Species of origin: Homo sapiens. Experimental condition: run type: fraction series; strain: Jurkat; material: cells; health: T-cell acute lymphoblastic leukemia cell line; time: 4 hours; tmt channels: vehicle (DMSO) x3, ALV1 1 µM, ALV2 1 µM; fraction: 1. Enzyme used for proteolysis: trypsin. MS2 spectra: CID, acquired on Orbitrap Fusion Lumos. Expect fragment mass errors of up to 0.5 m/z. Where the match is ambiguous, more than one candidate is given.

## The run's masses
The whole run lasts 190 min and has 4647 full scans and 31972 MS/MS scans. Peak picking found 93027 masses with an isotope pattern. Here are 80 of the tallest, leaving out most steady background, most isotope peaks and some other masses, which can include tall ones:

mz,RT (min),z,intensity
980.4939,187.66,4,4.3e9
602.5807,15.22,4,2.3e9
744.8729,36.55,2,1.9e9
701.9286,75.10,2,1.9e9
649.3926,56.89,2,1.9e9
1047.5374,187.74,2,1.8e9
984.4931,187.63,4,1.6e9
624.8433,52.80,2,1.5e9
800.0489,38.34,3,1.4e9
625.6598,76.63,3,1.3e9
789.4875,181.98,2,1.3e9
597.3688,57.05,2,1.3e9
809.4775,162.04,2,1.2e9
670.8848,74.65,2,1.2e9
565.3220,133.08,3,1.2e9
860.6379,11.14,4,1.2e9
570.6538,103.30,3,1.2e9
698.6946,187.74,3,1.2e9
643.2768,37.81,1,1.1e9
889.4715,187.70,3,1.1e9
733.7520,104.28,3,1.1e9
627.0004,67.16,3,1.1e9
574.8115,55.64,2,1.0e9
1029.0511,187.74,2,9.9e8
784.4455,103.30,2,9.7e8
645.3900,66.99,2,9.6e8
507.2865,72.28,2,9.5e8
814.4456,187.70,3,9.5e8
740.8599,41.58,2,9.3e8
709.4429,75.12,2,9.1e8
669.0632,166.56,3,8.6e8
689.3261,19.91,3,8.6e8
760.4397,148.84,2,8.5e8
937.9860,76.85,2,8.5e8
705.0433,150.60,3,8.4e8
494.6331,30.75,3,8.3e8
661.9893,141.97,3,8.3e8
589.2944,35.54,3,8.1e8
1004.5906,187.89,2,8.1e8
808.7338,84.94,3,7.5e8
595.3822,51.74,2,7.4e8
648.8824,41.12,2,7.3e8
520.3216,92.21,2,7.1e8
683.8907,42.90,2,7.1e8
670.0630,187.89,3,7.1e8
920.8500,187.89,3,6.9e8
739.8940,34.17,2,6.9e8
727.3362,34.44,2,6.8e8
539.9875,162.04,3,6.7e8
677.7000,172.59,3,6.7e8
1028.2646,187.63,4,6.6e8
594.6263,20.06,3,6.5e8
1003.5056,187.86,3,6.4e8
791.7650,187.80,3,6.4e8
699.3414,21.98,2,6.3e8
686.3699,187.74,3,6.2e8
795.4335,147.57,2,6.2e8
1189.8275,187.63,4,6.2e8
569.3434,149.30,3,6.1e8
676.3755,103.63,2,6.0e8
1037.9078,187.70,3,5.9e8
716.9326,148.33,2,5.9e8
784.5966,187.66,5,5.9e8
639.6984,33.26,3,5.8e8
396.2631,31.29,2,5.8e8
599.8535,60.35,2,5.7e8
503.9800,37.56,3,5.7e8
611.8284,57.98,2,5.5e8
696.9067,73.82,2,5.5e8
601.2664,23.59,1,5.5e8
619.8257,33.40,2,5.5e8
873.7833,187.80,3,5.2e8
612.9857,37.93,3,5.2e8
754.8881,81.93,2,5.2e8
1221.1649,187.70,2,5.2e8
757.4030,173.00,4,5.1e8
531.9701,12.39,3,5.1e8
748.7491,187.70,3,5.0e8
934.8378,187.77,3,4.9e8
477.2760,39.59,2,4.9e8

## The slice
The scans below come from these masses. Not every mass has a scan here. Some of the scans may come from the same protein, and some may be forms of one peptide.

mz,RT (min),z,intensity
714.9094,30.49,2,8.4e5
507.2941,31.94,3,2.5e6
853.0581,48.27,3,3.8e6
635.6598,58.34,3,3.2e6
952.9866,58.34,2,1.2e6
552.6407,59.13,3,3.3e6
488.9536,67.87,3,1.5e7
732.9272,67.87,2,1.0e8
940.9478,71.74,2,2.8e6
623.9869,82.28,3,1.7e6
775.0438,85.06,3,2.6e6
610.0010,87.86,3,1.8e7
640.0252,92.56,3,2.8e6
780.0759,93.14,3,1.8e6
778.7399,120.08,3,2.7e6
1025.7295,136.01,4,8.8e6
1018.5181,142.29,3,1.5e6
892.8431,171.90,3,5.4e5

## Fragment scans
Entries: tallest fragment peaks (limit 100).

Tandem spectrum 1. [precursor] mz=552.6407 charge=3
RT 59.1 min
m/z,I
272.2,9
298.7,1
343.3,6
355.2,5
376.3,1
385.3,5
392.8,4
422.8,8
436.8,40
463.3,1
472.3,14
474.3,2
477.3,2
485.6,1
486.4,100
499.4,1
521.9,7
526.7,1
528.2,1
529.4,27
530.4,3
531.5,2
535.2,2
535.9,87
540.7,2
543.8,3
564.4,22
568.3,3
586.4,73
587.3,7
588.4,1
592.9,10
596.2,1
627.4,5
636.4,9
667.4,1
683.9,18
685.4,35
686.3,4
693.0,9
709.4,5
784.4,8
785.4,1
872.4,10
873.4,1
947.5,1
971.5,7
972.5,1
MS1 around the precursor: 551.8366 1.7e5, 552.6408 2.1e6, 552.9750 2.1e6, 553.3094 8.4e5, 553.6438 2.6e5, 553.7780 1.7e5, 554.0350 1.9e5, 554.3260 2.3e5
Fragment annotation: 272.2 is y2, 343.3 is y7 2+, 355.2 is b5 2+, 385.3 is y3, 392.8 is y8 2+, 436.8 is b6 2+, 472.3 is y4, 486.4 is b7 2+, 521.9 is y10-H2O 2+, 529.4 is y5, 530.4 is y5 M+1, 535.9 is b8 2+, 564.4 is b9 2+, 586.4 is y6, 587.3 is y6 M+1, 592.9 is b10 2+, 627.4 is b11-H2O 2+, 636.4 is b11 2+ or y13-H2O 2+, 683.9 is b12-H2O 2+, 685.4 is y7, 686.3 is y7 M+1, 693.0 is b12 2+, 709.4 is b5, 784.4 is y8, 785.4 is y8 M+1, 872.4 is b6, 873.4 is b6 M+1, 947.5 is y9, 971.5 is b7, 972.5 is b7 M+1
Leading candidate: [TMT6plex]-HGGDLYVVGGSIPR
Estimated confidence: 99%
Competing matches: -

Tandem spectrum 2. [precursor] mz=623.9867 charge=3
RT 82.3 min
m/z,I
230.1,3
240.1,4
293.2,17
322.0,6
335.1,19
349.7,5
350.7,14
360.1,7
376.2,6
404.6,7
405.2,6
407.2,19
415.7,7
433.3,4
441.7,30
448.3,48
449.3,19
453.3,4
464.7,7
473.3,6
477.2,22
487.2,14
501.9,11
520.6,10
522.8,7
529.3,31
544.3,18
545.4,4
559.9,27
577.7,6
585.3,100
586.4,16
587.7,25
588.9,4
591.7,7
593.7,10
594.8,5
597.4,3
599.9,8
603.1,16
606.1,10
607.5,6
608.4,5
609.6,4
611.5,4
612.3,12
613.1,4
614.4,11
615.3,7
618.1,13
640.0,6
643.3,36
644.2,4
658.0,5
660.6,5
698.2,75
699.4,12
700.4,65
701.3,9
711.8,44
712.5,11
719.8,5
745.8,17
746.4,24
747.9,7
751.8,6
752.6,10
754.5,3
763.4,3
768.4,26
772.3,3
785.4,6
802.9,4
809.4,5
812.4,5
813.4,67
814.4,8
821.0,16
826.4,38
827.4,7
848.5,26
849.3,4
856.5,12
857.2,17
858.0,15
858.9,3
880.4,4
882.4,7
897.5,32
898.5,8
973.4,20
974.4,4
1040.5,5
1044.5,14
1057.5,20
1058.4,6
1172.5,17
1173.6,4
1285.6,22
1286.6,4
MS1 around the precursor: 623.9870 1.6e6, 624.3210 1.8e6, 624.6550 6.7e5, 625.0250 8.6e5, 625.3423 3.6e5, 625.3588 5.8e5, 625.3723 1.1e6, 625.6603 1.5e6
Fragment annotation: 293.2 is y4 2+, 335.1 is y2, 349.7 is y5 2+, 350.7 is b5 2+, 407.2 is b6 2+, 448.3 is y3, 487.2 is b7 2+, 522.8 is b8 2+, 529.3 is y8 2+, 544.3 is b3, 545.4 is b3 M+1, 585.3 is y4, 586.4 is y4 M+1, 614.4 is y10 2+, 618.1 is parent-H2O 3+, 643.3 is b4 or b10 2+, 698.2 is y5, 699.4 is y5 M+1, 700.4 is b5, 701.3 is b5 M+1, 711.8 is b11 2+, 768.4 is b12 2+, 772.3 is y13 2+, 785.4 is a6, 809.4 is y6-NH3, 813.4 is b6, 814.4 is b6 M+1, 826.4 is y6, 827.4 is y6 M+1, 848.5 is b13 2+, 880.4 is y7-NH3, 897.5 is y7, 898.5 is y7 M+1, 973.4 is b7, 974.4 is b7 M+1, 1040.5 is y8-NH3, 1044.5 is b8, 1057.5 is y8, 1058.4 is y8 M+1, 1172.5 is b9, 1173.6 is b9 M+1, 1285.6 is b10, 1286.6 is b10 M+1
Leading candidate: [TMT6plex]-PGC[Carbamidomethyl]VGLC[Carbamidomethyl]AQLHLC[Carbamidomethyl]R
Estimated confidence: 99%
Competing matches: -

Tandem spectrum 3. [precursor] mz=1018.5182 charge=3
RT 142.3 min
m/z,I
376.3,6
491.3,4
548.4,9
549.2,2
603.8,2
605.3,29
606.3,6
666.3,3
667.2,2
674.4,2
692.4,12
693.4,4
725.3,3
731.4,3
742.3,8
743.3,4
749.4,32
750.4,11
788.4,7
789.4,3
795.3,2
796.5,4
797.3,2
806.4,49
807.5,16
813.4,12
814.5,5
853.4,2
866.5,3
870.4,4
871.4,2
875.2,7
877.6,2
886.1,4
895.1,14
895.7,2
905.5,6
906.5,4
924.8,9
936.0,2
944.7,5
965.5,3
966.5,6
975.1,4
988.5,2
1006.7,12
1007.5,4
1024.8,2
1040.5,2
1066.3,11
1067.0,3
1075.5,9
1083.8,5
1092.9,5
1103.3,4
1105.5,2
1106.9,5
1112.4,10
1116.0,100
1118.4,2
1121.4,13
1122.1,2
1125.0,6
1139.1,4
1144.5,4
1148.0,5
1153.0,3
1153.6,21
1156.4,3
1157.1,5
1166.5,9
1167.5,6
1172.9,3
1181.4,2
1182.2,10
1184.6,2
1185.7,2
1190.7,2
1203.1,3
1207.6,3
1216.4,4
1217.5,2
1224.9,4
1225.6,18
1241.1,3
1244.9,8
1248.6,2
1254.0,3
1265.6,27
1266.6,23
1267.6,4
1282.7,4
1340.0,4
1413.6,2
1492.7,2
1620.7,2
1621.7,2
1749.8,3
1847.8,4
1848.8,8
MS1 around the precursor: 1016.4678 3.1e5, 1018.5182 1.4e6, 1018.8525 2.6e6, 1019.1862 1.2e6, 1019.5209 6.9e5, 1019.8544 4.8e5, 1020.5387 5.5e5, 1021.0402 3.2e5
Fragment annotation: 376.3 is y1, 491.3 is y2, 548.4 is y3, 549.2 is y3 M+1, 605.3 is y4, 606.3 is y4 M+1, 674.4 is y5-H2O, 692.4 is y5, 693.4 is y5 M+1, 725.3 is b7-NH3, 731.4 is y6-H2O, 742.3 is b7, 743.3 is b7 M+1, 749.4 is y6, 750.4 is y6 M+1, 788.4 is y7-H2O, 796.5 is b8-NH3, 797.3 is b8-NH3 M+1, 806.4 is y7, 807.5 is y7 M+1, 813.4 is b8, 814.5 is b8 M+1, 853.4 is b9-NH3, 870.4 is b9, 871.4 is b9 M+1, 895.1 is y17 2+, 905.5 is y8, 906.5 is y8 M+1, 924.8 is b19 2+, 944.7 is y18 2+, 975.1 is b20 2+, 988.5 is y9-H2O, 1006.7 is y9, 1007.5 is y9 M+1, 1066.3 is b22-H2O 2+, 1075.5 is b22 2+, 1105.5 is y10, 1112.4 is y22-H2O 2+ or y22-NH3 2+, 1116.0 is b23-H2O 2+, 1121.4 is y22 2+, 1166.5 is b12, 1167.5 is b12 M+1, 1244.9 is b27-H2O 2+, 1265.6 is b13, 1266.6 is b13 M+1, 1620.7 is b16
Leading candidate: NGVVDAWAGPAQVPEEGAVTVTVGGSGGDK[TMT6plex]
Estimated confidence: 99%
Competing matches: -

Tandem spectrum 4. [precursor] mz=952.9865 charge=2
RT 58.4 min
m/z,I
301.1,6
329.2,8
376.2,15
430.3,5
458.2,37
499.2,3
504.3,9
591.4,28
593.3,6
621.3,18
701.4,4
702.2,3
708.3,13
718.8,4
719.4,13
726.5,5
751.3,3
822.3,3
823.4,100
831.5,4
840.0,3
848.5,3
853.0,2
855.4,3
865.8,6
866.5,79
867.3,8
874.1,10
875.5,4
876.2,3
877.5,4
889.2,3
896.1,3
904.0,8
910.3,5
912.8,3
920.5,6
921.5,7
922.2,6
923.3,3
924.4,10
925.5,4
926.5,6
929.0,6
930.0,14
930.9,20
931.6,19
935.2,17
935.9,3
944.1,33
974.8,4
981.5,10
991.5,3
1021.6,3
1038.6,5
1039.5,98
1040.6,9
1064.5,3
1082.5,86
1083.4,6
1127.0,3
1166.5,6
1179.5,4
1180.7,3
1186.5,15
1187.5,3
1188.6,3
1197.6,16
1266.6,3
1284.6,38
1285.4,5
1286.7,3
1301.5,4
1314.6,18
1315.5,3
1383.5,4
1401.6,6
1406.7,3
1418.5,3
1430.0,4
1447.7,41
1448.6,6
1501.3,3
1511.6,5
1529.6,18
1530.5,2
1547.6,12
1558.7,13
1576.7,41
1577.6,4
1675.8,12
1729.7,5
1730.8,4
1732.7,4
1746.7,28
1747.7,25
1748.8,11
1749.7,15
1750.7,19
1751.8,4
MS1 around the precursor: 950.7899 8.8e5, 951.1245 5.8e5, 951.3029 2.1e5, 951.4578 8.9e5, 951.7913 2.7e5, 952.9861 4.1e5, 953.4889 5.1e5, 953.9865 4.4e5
Fragment annotation: 301.1 is a1, 329.2 is b1, 376.2 is y1, 430.3 is a2, 458.2 is b2, 504.3 is y2, 591.4 is y3, 593.3 is a3, 621.3 is b3, 701.4 is y4-H2O, 708.3 is b4, 719.4 is y4, 823.4 is b5, 848.5 is y5-H2O, 866.5 is y5, 867.3 is y5 M+1, 924.4 is b6, 925.5 is b6 M+1, 944.1 is parent-H2O 2+, 981.5 is y6, 1021.6 is b7-H2O, 1039.5 is b7, 1040.6 is b7 M+1, 1064.5 is y7-H2O, 1082.5 is y7, 1083.4 is y7 M+1, 1179.5 is y8-H2O, 1186.5 is b8, 1187.5 is b8 M+1, 1197.6 is y8, 1266.6 is y9-H2O, 1284.6 is y9, 1285.4 is y9 M+1, 1314.6 is b9, 1315.5 is b9 M+1, 1401.6 is b10, 1447.7 is y10, 1448.6 is y10 M+1, 1511.6 is b11-H2O, 1529.6 is b11, 1530.5 is b11 M+1, 1558.7 is y11-H2O, 1576.7 is y11, 1577.6 is y11 M+1
Leading candidate: [TMT6plex]-VEYSDTDFQSQK[TMT6plex]
Estimated confidence: 99%
Competing matches: -

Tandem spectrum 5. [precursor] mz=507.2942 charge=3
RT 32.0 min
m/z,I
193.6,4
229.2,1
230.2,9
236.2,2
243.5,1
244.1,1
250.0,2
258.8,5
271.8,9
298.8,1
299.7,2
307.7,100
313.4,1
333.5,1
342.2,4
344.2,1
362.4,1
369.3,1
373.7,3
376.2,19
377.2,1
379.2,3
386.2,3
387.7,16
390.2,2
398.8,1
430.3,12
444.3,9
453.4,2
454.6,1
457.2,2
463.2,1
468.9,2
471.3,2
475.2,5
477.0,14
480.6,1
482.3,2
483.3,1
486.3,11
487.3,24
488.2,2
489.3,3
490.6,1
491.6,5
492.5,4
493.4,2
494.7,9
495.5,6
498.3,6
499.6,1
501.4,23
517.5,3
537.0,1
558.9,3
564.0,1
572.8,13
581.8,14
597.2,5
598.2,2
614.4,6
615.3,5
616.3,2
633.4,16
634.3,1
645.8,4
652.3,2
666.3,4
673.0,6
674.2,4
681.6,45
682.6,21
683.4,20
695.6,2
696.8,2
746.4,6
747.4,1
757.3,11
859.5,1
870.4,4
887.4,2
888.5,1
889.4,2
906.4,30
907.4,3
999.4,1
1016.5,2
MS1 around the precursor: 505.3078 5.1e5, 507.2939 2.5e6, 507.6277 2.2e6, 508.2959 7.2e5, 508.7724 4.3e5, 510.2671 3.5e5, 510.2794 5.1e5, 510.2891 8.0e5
Fragment annotation: 193.6 is b1 2+, 307.7 is b3 2+, 373.7 is y4 2+, 376.2 is y1, 377.2 is y1 M+1, 386.2 is b1, 387.7 is b4 2+, 444.3 is b5 2+, 471.3 is a2, 482.3 is b2-NH3, 486.3 is y2-H2O, 487.3 is y2-NH3, 488.2 is y2-NH3 M+1, 501.4 is parent-H2O 3+, 572.8 is b7 2+, 597.2 is b3-NH3, 598.2 is b3-NH3 M+1, 614.4 is b3, 633.4 is y3, 634.3 is y3 M+1, 746.4 is y4, 747.4 is y4 M+1, 757.3 is b4-NH3, 889.4 is y5-NH3, 906.4 is y5, 907.4 is y5 M+1
Leading candidate: [TMT6plex]-RLDC[Carbamidomethyl]LEQK[TMT6plex]
Estimated confidence: 99%
Competing matches: -

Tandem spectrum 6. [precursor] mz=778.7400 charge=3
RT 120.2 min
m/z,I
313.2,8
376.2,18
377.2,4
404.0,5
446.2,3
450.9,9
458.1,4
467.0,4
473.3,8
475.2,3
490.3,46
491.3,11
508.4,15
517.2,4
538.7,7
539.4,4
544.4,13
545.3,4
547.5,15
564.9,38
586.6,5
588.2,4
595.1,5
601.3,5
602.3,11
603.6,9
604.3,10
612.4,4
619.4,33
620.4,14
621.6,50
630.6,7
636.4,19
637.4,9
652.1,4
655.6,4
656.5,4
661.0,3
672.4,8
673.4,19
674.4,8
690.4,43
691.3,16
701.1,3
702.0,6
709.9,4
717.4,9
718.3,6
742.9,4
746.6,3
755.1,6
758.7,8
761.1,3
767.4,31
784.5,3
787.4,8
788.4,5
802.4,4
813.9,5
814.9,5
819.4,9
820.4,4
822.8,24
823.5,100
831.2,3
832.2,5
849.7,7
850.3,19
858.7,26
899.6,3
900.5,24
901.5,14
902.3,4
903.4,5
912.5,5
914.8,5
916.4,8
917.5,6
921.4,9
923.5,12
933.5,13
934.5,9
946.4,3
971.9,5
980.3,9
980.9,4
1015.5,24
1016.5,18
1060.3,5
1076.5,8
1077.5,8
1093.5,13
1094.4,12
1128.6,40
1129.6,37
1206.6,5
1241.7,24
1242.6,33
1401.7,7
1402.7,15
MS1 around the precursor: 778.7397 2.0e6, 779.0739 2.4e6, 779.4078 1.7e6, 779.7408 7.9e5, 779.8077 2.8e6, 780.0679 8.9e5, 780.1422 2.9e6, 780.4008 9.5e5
Fragment annotation: 376.2 is y1, 377.2 is y1 M+1, 450.9 is b6 2+, 473.3 is y2-NH3, 490.3 is y2, 491.3 is y2 M+1, 508.4 is b7 2+, 544.4 is b3, 545.3 is b3 M+1, 547.5 is y7 2+, 564.9 is b8 2+, 601.3 is y3-H2O, 602.3 is y3-NH3, 604.3 is y8 2+, 619.4 is y3, 620.4 is y3 M+1, 621.6 is b9 2+, 672.4 is y4-H2O, 673.4 is b4, 674.4 is b4 M+1, 690.4 is y4, 691.3 is y4 M+1, 787.4 is b5, 788.4 is b5 M+1, 802.4 is y5-NH3, 819.4 is y5, 820.4 is y5 M+1, 858.7 is b13 2+, 900.5 is b6, 901.5 is b6 M+1, 916.4 is y6-NH3, 917.5 is y6-NH3 M+1, 933.5 is y6, 934.5 is y6 M+1, 980.3 is b15 2+, 1015.5 is b7, 1016.5 is b7 M+1, 1076.5 is y7-NH3, 1093.5 is y7, 1094.4 is y7 M+1, 1128.6 is b8, 1206.6 is y8, 1241.7 is b9, 1401.7 is b10
Leading candidate: [TMT6plex]-NTVENIDILC[Carbamidomethyl]NEAENK[TMT6plex]
Estimated confidence: 99%
Competing matches: -

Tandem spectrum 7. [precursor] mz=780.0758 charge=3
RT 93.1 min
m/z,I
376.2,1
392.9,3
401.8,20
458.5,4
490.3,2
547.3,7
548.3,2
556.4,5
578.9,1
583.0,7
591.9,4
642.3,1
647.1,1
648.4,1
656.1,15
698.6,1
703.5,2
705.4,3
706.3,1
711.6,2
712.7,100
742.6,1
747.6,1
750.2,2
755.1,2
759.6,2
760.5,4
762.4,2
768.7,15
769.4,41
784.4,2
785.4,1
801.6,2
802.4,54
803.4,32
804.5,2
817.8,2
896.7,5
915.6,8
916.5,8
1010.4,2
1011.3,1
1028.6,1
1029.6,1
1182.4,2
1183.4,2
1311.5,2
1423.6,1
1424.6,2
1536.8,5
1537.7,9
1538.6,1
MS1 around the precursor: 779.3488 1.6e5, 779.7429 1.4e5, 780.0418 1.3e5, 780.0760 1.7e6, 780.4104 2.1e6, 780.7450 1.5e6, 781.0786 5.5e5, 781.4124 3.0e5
Fragment annotation: 401.8 is y6 2+, 458.5 is y7 2+, 490.3 is y2, 547.3 is y3, 548.3 is y3 M+1, 556.4 is b8 2+, 591.9 is b9 2+, 656.1 is b10 2+ or y11-H2O 2+, 703.5 is b11-H2O 2+, 705.4 is y5, 706.3 is y5 M+1, 712.7 is b11 2+, 769.4 is b12 2+, 802.4 is y6, 803.4 is y6 M+1, 896.7 is b15 2+, 915.6 is y7, 1010.4 is b7, 1011.3 is b7 M+1, 1536.8 is b12
Leading candidate: [TMT6plex]-DC[Carbamidomethyl]TSGPYTAQIIPGTGNK[TMT6plex]
Estimated confidence: 99%
Competing matches: -

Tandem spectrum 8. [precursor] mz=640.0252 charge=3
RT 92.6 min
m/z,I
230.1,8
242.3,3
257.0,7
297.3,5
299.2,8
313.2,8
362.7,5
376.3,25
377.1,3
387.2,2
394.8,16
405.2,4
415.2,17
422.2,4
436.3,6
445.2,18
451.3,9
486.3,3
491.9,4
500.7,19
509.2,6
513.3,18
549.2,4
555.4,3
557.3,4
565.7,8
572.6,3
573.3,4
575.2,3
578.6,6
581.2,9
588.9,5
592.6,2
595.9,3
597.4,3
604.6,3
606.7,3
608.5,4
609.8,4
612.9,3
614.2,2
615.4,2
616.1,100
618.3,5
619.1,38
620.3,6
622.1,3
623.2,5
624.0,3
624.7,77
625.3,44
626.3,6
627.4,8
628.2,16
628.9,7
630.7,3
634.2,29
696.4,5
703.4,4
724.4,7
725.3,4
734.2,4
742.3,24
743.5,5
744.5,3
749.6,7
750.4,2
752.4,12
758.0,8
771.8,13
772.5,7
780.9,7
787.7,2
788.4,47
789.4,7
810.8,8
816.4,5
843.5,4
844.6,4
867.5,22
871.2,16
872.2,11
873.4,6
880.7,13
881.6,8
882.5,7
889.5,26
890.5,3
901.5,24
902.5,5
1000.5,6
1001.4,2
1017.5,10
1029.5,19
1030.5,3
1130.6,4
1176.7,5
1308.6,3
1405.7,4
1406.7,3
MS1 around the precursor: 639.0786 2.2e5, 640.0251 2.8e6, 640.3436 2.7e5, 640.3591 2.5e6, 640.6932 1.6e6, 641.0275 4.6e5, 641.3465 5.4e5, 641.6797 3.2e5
Fragment annotation: 376.3 is y1, 377.1 is y1 M+1, 387.2 is a2, 394.8 is b5 2+, 415.2 is b2, 445.2 is y5 2+, 451.3 is b6 2+, 509.2 is y6 2+, 513.3 is y2, 565.7 is y7 2+, 625.3 is b4, 626.3 is b4 M+1, 627.4 is y3, 634.2 is parent-H2O 3+, 724.4 is y4-H2O, 725.3 is y4-H2O M+1, 742.3 is y4, 743.5 is y4 M+1, 752.4 is y10 2+, 771.8 is b11 2+, 788.4 is b5, 789.4 is b5 M+1, 816.4 is y11 2+, 889.5 is y5, 890.5 is y5 M+1, 901.5 is b6, 902.5 is b6 M+1, 1017.5 is y6, 1029.5 is b7, 1030.5 is b7 M+1, 1130.6 is y7, 1176.7 is b8, 1405.7 is b10
Leading candidate: [TMT6plex]-GQPIYIQFS[Formyl]NHK[TMT6plex]
Estimated confidence: 90%
Competing matches: -

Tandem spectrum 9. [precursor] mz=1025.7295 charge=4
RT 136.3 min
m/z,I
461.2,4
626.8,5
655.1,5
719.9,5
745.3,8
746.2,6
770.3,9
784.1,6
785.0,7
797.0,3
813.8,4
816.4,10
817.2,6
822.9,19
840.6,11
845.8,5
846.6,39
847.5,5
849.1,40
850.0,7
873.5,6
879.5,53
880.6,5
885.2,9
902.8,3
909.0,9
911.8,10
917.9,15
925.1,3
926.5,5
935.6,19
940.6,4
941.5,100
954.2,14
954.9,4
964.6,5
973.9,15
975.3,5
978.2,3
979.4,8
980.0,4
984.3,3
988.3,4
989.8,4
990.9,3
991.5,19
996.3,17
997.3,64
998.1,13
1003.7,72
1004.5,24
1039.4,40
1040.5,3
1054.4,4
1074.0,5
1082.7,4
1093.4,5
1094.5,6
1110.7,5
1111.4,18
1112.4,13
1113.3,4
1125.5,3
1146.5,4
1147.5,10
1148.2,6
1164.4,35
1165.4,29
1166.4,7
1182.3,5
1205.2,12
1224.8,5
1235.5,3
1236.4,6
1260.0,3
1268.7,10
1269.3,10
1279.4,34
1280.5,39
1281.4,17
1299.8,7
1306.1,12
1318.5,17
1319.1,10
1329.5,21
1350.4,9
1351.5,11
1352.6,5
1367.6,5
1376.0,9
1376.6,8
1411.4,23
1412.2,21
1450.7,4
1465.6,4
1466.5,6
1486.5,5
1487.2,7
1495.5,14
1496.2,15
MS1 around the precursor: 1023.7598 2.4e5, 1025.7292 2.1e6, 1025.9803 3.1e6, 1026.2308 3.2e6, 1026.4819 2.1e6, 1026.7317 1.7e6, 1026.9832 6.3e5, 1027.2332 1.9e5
Fragment annotation: 461.2 is b3, 770.3 is y9, 849.1 is b12 2+, 954.2 is b14 2+, 996.3 is y11-H2O, 1003.7 is b15 2+, 1039.4 is b16 2+, 1111.4 is y12, 1112.4 is y12 M+1, 1268.7 is b21 2+, 1279.4 is y14, 1318.5 is b22 2+, 1350.4 is y15, 1376.0 is b23 2+, 1411.4 is b24 2+, 1465.6 is y16, 1495.5 is b26 2+
Leading candidate: [TMT6plex]-SGSGPS[Phospho]LK[TMT6plex]GEEEPLVASEDGAVDAPAPDEPEGGDGAAP
Estimated confidence: 65%
Competing matches: [TMT6plex]-SGS[Phospho]GPSLK[TMT6plex]GEEEPLVASEDGAVDAPAPDEPEGGDGAAP (confidence 15%); [TMT6plex]-S[Phospho]GSGPSLK[TMT6plex]GEEEPLVASEDGAVDAPAPDEPEGGDGAAP (confidence 10%)
Localization is not certain.

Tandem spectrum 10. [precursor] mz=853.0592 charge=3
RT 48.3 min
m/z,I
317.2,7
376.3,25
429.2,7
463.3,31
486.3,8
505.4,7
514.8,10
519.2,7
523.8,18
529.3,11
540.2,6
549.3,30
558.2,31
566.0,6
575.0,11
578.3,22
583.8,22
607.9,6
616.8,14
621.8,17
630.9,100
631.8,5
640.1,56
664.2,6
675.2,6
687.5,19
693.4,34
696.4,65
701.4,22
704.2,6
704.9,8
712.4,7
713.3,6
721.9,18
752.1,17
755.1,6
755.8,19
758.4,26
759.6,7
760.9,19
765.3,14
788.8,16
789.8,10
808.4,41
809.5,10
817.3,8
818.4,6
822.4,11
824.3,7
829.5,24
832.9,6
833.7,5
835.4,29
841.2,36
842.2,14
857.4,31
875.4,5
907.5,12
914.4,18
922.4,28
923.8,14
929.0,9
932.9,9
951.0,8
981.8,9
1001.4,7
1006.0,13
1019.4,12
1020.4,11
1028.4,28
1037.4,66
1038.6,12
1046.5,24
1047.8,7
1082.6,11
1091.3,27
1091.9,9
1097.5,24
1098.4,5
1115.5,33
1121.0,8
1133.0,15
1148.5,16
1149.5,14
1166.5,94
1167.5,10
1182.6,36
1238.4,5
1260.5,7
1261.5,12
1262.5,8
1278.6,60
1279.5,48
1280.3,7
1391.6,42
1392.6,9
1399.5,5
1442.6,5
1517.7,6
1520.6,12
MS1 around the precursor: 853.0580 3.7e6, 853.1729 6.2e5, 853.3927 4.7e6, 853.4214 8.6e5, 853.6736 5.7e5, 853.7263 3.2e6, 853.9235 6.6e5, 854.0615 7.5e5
Fragment annotation: 317.2 is b1, 376.3 is y1, 463.3 is y2, 519.2 is y7 2+, 529.3 is b3, 549.3 is b10-H2O 2+, 558.2 is b10 2+, 578.3 is y3, 583.8 is y8 2+, 630.9 is b11-H2O 2+, 640.1 is b11 2+, 687.5 is b12-H2O 2+, 693.4 is y4, 696.4 is b12 2+, 701.4 is b5, 721.9 is y10 2+, 752.1 is b13-H2O 2+, 758.4 is b6, 760.9 is b13 2+, 765.3 is y11 2+, 808.4 is y5, 809.5 is y5 M+1, 822.4 is y12 2+, 829.5 is a7, 857.4 is b7, 875.4 is b15 2+, 914.4 is b8, 922.4 is y6, 929.0 is y15 2+, 932.9 is b16 2+, 1006.0 is y17-H2O 2+, 1019.4 is y7-H2O, 1028.4 is b9, 1037.4 is y7, 1038.6 is y7 M+1, 1047.8 is b18 2+, 1082.6 is b19-H2O 2+, 1091.3 is b19 2+, 1097.5 is b10-H2O, 1115.5 is b10, 1121.0 is y19 2+, 1148.5 is y8-H2O, 1166.5 is y8, 1167.5 is y8 M+1, 1260.5 is b11-H2O, 1278.6 is b11, 1391.6 is b12, 1392.6 is b12 M+1, 1442.6 is y10, 1520.6 is b13
Leading candidate: [TMT6plex]-SPDGDGVGNSYIEDNDDDSK[TMT6plex]
Estimated confidence: 99%
Competing matches: -

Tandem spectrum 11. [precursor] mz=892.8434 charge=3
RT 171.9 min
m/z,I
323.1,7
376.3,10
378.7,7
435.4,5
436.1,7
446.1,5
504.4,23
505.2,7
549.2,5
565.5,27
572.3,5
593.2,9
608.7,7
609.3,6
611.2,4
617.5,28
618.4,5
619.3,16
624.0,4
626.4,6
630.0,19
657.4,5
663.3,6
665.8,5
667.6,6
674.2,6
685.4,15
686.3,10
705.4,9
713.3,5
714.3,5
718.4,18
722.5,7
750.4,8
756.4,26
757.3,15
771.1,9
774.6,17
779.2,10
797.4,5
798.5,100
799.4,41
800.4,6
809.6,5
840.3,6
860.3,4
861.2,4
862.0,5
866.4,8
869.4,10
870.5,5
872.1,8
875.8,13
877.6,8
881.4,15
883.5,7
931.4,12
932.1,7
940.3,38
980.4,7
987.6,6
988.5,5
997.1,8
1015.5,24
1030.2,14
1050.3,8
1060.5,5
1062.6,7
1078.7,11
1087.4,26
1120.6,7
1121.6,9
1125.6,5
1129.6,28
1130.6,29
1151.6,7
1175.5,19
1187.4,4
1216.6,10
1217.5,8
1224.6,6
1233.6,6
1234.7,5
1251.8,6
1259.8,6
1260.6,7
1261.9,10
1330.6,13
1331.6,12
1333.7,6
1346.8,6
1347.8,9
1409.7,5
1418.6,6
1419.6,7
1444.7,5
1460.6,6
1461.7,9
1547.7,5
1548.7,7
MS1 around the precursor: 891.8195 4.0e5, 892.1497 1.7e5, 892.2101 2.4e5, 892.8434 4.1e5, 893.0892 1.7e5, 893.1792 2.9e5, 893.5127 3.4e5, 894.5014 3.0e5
Fragment annotation: 376.3 is y1, 504.4 is y2, 505.2 is y2 M+1, 565.5 is y7 2+, 572.3 is b4, 617.5 is b10 2+, 619.3 is y3, 685.4 is b5, 756.4 is y4, 757.3 is y4 M+1, 774.6 is b13 2+, 779.2 is y11 2+, 798.5 is b6, 799.4 is b6 M+1, 869.4 is y5, 870.5 is y5 M+1, 931.4 is y14-NH3 2+ or y14-H2O 2+, 940.3 is y14 2+, 1015.5 is y6-NH3, 1087.4 is b18 2+ or y17-H2O 2+, 1120.6 is b9, 1129.6 is y7, 1175.5 is y19 2+, 1216.6 is y8, 1217.5 is y8 M+1, 1233.6 is b10, 1234.7 is b10 M+1, 1330.6 is y9, 1331.6 is y9 M+1, 1346.8 is b11
Leading candidate: [TMT6plex]-PTGSILPPQLLNSPYLHDQK[TMT6plex]
Estimated confidence: 99%
Competing matches: -

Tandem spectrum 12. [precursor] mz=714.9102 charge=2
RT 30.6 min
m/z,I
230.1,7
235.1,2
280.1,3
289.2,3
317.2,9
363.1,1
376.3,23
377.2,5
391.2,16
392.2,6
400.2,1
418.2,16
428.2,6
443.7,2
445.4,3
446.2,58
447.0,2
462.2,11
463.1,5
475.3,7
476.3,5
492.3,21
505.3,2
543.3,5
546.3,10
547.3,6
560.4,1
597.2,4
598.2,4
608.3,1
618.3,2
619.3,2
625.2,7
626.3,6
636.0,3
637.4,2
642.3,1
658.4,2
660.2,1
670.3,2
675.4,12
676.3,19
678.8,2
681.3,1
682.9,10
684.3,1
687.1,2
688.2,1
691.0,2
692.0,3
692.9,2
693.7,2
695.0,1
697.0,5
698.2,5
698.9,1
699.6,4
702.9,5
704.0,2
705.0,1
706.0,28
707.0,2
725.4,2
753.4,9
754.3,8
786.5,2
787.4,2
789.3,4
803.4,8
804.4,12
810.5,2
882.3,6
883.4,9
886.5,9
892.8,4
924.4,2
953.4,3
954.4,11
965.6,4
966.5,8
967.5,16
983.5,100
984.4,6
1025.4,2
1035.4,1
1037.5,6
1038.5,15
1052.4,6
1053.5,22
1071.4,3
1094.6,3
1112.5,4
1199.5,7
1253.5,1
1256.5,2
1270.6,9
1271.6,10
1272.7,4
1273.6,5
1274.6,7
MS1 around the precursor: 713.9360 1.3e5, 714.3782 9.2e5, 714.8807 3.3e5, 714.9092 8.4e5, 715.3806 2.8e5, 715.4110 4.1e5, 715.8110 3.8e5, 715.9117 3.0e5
Fragment annotation: 289.2 is a1, 317.2 is b1, 376.3 is y1, 377.2 is y1 M+1, 418.2 is a2, 428.2 is b2-H2O, 446.2 is b2, 492.3 is y7 2+, 505.3 is y2, 543.3 is b3, 619.3 is y3, 658.4 is y4-H2O, 676.3 is y4, 706.0 is parent-H2O 2+, 753.4 is b5, 789.3 is y5, 810.5 is b6, 886.5 is y6, 924.4 is b7, 965.6 is y7-H2O, 966.5 is y7-NH3, 983.5 is y7, 984.4 is y7 M+1, 1053.5 is b8, 1094.6 is y8-H2O, 1112.5 is y8
Leading candidate: [TMT6plex]-SEPPLGNEK[TMT6plex]
Estimated confidence: 99%
Competing matches: -

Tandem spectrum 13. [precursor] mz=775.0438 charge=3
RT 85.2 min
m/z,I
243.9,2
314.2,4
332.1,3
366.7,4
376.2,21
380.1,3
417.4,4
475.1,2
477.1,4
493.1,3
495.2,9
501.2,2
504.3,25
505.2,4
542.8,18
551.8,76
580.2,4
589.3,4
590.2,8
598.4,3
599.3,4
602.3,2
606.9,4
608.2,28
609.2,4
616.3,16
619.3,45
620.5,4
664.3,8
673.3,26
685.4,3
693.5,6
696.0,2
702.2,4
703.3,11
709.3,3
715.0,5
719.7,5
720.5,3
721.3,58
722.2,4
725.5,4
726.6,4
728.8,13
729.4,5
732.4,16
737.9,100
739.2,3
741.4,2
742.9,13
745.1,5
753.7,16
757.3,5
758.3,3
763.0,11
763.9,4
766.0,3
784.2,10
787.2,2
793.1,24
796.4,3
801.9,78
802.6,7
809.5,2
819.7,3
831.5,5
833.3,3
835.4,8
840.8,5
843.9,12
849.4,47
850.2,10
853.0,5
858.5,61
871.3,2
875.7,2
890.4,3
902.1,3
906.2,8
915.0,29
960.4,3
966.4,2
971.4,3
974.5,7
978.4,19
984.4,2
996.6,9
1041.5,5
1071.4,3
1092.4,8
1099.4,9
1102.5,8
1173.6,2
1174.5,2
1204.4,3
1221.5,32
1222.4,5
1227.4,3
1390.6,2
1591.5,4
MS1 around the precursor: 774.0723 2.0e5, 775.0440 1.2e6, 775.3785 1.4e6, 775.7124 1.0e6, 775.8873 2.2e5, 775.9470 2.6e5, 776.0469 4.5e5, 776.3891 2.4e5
Fragment annotation: 314.2 is b3-H2O, 332.1 is b3, 366.7 is y4 2+, 376.2 is y1, 477.1 is b4-H2O, 495.2 is b4, 504.3 is y2, 505.2 is y2 M+1, 551.8 is y8 2+, 590.2 is b5-H2O, 608.2 is b5, 609.2 is b5 M+1, 616.3 is y9 2+, 619.3 is y3, 620.5 is y3 M+1, 673.3 is y10 2+, 703.3 is b6-H2O, 721.3 is b6, 722.2 is b6 M+1, 728.8 is y11-H2O 2+, 732.4 is y4, 737.9 is y11 2+, 793.1 is y12-H2O 2+, 796.4 is b14 2+, 801.9 is y12 2+, 843.9 is b15-H2O 2+, 849.4 is b7, 850.2 is b7 M+1, 853.0 is b15 2+, 858.5 is y13 2+, 890.4 is y6, 906.2 is y14-H2O 2+, 915.0 is y14 2+, 960.4 is b8-H2O, 974.5 is b17 2+, 978.4 is b8, 996.6 is y15 2+, 1092.4 is b9, 1204.4 is b10-NH3, 1221.5 is b10, 1222.4 is b10 M+1
Leading candidate: DSEYLLQENEPDGTLDQK[TMT6plex]
Estimated confidence: 99%
Competing matches: -

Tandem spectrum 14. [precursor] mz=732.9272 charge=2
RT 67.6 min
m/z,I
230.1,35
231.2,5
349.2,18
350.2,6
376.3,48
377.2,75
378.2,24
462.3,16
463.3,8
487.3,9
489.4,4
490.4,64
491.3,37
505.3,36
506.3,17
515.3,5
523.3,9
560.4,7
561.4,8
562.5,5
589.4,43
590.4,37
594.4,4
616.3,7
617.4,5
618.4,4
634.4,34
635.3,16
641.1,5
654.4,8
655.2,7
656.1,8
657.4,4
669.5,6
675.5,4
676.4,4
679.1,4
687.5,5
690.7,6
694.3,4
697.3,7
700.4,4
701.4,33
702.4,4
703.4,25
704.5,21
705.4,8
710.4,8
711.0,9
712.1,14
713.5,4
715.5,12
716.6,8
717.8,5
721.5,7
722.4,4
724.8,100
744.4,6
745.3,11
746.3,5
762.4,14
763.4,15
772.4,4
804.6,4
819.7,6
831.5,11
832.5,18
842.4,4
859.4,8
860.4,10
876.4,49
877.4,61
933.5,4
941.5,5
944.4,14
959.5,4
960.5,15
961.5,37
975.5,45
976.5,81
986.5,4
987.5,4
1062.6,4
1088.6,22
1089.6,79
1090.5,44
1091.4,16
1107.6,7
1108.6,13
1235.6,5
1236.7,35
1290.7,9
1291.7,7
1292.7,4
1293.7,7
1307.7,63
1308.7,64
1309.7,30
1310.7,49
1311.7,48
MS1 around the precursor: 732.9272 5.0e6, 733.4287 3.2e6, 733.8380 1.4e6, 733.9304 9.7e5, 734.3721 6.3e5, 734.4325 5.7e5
Fragment annotation: 349.2 is a1, 376.3 is y1, 377.2 is b1, 378.2 is b1 M+1, 462.3 is a2, 487.3 is y2-H2O, 490.4 is b2, 505.3 is y2, 506.3 is y2 M+1, 561.4 is a3, 589.4 is b3, 616.3 is y3-H2O, 634.4 is y3, 635.3 is y3 M+1, 675.5 is a4, 703.4 is b4, 744.4 is y4-H2O, 745.3 is y4-NH3, 746.3 is y4-NH3 M+1, 762.4 is y4, 831.5 is b5, 859.4 is y5-NH3, 876.4 is y5, 960.5 is b6, 975.5 is y6, 1088.6 is y7, 1089.6 is b7, 1090.5 is b7 M+1
Leading candidate: [TMT6plex]-FIVNQEEK[TMT6plex]
Estimated confidence: 99%
Competing matches: -

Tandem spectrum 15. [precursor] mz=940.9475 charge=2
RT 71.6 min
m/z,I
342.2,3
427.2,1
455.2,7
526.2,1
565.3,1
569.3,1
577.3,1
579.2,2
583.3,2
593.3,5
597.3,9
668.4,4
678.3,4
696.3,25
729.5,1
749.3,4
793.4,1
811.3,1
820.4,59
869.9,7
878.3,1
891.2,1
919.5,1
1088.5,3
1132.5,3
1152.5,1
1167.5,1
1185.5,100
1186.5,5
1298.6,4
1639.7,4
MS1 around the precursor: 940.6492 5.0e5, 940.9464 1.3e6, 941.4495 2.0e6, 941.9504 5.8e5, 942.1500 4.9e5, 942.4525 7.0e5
Fragment annotation: none
Leading candidate: no peptide assigned

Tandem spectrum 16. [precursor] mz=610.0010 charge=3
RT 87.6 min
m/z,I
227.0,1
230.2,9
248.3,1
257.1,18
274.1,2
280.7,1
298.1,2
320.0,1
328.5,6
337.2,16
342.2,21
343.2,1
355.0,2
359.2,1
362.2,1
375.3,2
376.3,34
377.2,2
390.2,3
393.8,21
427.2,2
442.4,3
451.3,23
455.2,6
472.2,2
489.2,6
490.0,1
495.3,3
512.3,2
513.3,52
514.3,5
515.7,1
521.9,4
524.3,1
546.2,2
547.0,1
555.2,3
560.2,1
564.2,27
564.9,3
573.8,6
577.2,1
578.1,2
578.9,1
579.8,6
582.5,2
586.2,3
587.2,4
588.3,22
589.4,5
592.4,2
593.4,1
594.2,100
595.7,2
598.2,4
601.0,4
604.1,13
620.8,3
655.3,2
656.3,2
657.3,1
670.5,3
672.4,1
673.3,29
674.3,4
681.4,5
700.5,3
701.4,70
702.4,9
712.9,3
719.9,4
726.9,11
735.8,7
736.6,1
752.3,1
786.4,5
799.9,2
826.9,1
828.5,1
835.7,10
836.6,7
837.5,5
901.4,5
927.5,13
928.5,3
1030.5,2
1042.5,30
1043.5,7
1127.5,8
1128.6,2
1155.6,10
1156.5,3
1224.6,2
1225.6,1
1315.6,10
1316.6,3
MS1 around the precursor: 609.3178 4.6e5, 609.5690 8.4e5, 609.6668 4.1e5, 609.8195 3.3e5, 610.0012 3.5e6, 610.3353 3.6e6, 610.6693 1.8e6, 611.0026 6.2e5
Fragment annotation: 257.1 is y2 2+, 337.2 is y3 2+, 376.3 is y1, 377.2 is y1 M+1, 390.2 is b1, 393.8 is y4 2+, 451.3 is y5 2+, 455.2 is b6-H2O 2+, 489.2 is b2, 495.3 is y2-H2O, 513.3 is y2, 514.3 is y2 M+1, 521.9 is b7 2+, 555.2 is y7-H2O 2+, 564.2 is y7 2+, 588.3 is b3, 589.4 is b3 M+1, 604.1 is parent-H2O 3+, 620.8 is y8 2+, 670.5 is y9 2+, 673.3 is y3, 674.3 is y3 M+1, 701.4 is b4, 702.4 is b4 M+1, 719.9 is y10 2+, 726.9 is b10 2+, 786.4 is y4, 901.4 is y5, 927.5 is b6, 928.5 is b6 M+1, 1030.5 is y6, 1042.5 is b7, 1043.5 is b7 M+1, 1127.5 is y7, 1128.6 is y7 M+1, 1155.6 is b8, 1156.5 is b8 M+1, 1315.6 is b9, 1316.6 is b9 M+1
Leading candidate: [TMT6plex]-C[Carbamidomethyl]VVLPEDLC[Carbamidomethyl]HK[TMT6plex]
Estimated confidence: 99%
Competing matches: -

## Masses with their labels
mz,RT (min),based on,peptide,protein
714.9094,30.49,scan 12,[TMT6plex]-SEPPLGNEK[TMT6plex],CEP44
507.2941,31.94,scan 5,[TMT6plex]-RLDC[Carbamidomethyl]LEQK[TMT6plex],CEP44
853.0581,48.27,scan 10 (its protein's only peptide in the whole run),[TMT6plex]-SPDGDGVGNSYIEDNDDDSK[TMT6plex],FBXO9 (rests on one peptide)
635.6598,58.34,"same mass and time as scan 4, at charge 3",[TMT6plex]-VEYSDTDFQSQK[TMT6plex],BRCA2
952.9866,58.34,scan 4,[TMT6plex]-VEYSDTDFQSQK[TMT6plex],BRCA2
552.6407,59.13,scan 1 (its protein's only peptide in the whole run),[TMT6plex]-HGGDLYVVGGSIPR,KBTBD4 (rests on one peptide)
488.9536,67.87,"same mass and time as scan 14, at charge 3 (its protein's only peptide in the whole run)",[TMT6plex]-FIVNQEEK[TMT6plex],ARHGAP15 (rests on one peptide)
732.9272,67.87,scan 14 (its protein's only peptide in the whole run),[TMT6plex]-FIVNQEEK[TMT6plex],ARHGAP15 (rests on one peptide)
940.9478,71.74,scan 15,no label,-
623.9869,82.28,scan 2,[TMT6plex]-PGC[Carbamidomethyl]VGLC[Carbamidomethyl]AQLHLC[Carbamidomethyl]R,PARP12
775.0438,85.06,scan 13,DSEYLLQENEPDGTLDQK[TMT6plex],DHX36
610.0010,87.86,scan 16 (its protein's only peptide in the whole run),[TMT6plex]-C[Carbamidomethyl]VVLPEDLC[Carbamidomethyl]HK[TMT6plex],STAMBPL1 (rests on one peptide)
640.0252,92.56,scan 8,[TMT6plex]-GQPIYIQFS[Formyl]NHK[TMT6plex],PTBP1
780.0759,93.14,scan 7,[TMT6plex]-DC[Carbamidomethyl]TSGPYTAQIIPGTGNK[TMT6plex],BRCA2
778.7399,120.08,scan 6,[TMT6plex]-NTVENIDILC[Carbamidomethyl]NEAENK[TMT6plex],BRCA2
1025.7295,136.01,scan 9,[TMT6plex]-SGSGPS[Phospho]LK[TMT6plex]GEEEPLVASEDGAVDAPAPDEPEGGDGAAP (site uncertain),SPN
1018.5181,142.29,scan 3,NGVVDAWAGPAQVPEEGAVTVTVGGSGGDK[TMT6plex],SPN
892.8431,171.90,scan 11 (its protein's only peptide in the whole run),[TMT6plex]-PTGSILPPQLLNSPYLHDQK[TMT6plex],DDX59 (rests on one peptide)

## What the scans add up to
- Scans 3 and 9: 2 peptides of Leukosialin (SPN, P16150). These scans cover residues 297-326 and 363-400 of its 400 residues.
- Scans 4, 6 and 7: 3 peptides of Breast cancer type 2 susceptibility protein (BRCA2, P51587). These scans cover residues 746-757, 3164-3179 and 3197-3214 of its 3418 residues.
- Scans 5 and 12: 2 peptides of Centrosomal protein of 44 kDa (CEP44, Q9C0F1). These scans cover residues 142-150 and 257-264 of its 390 residues.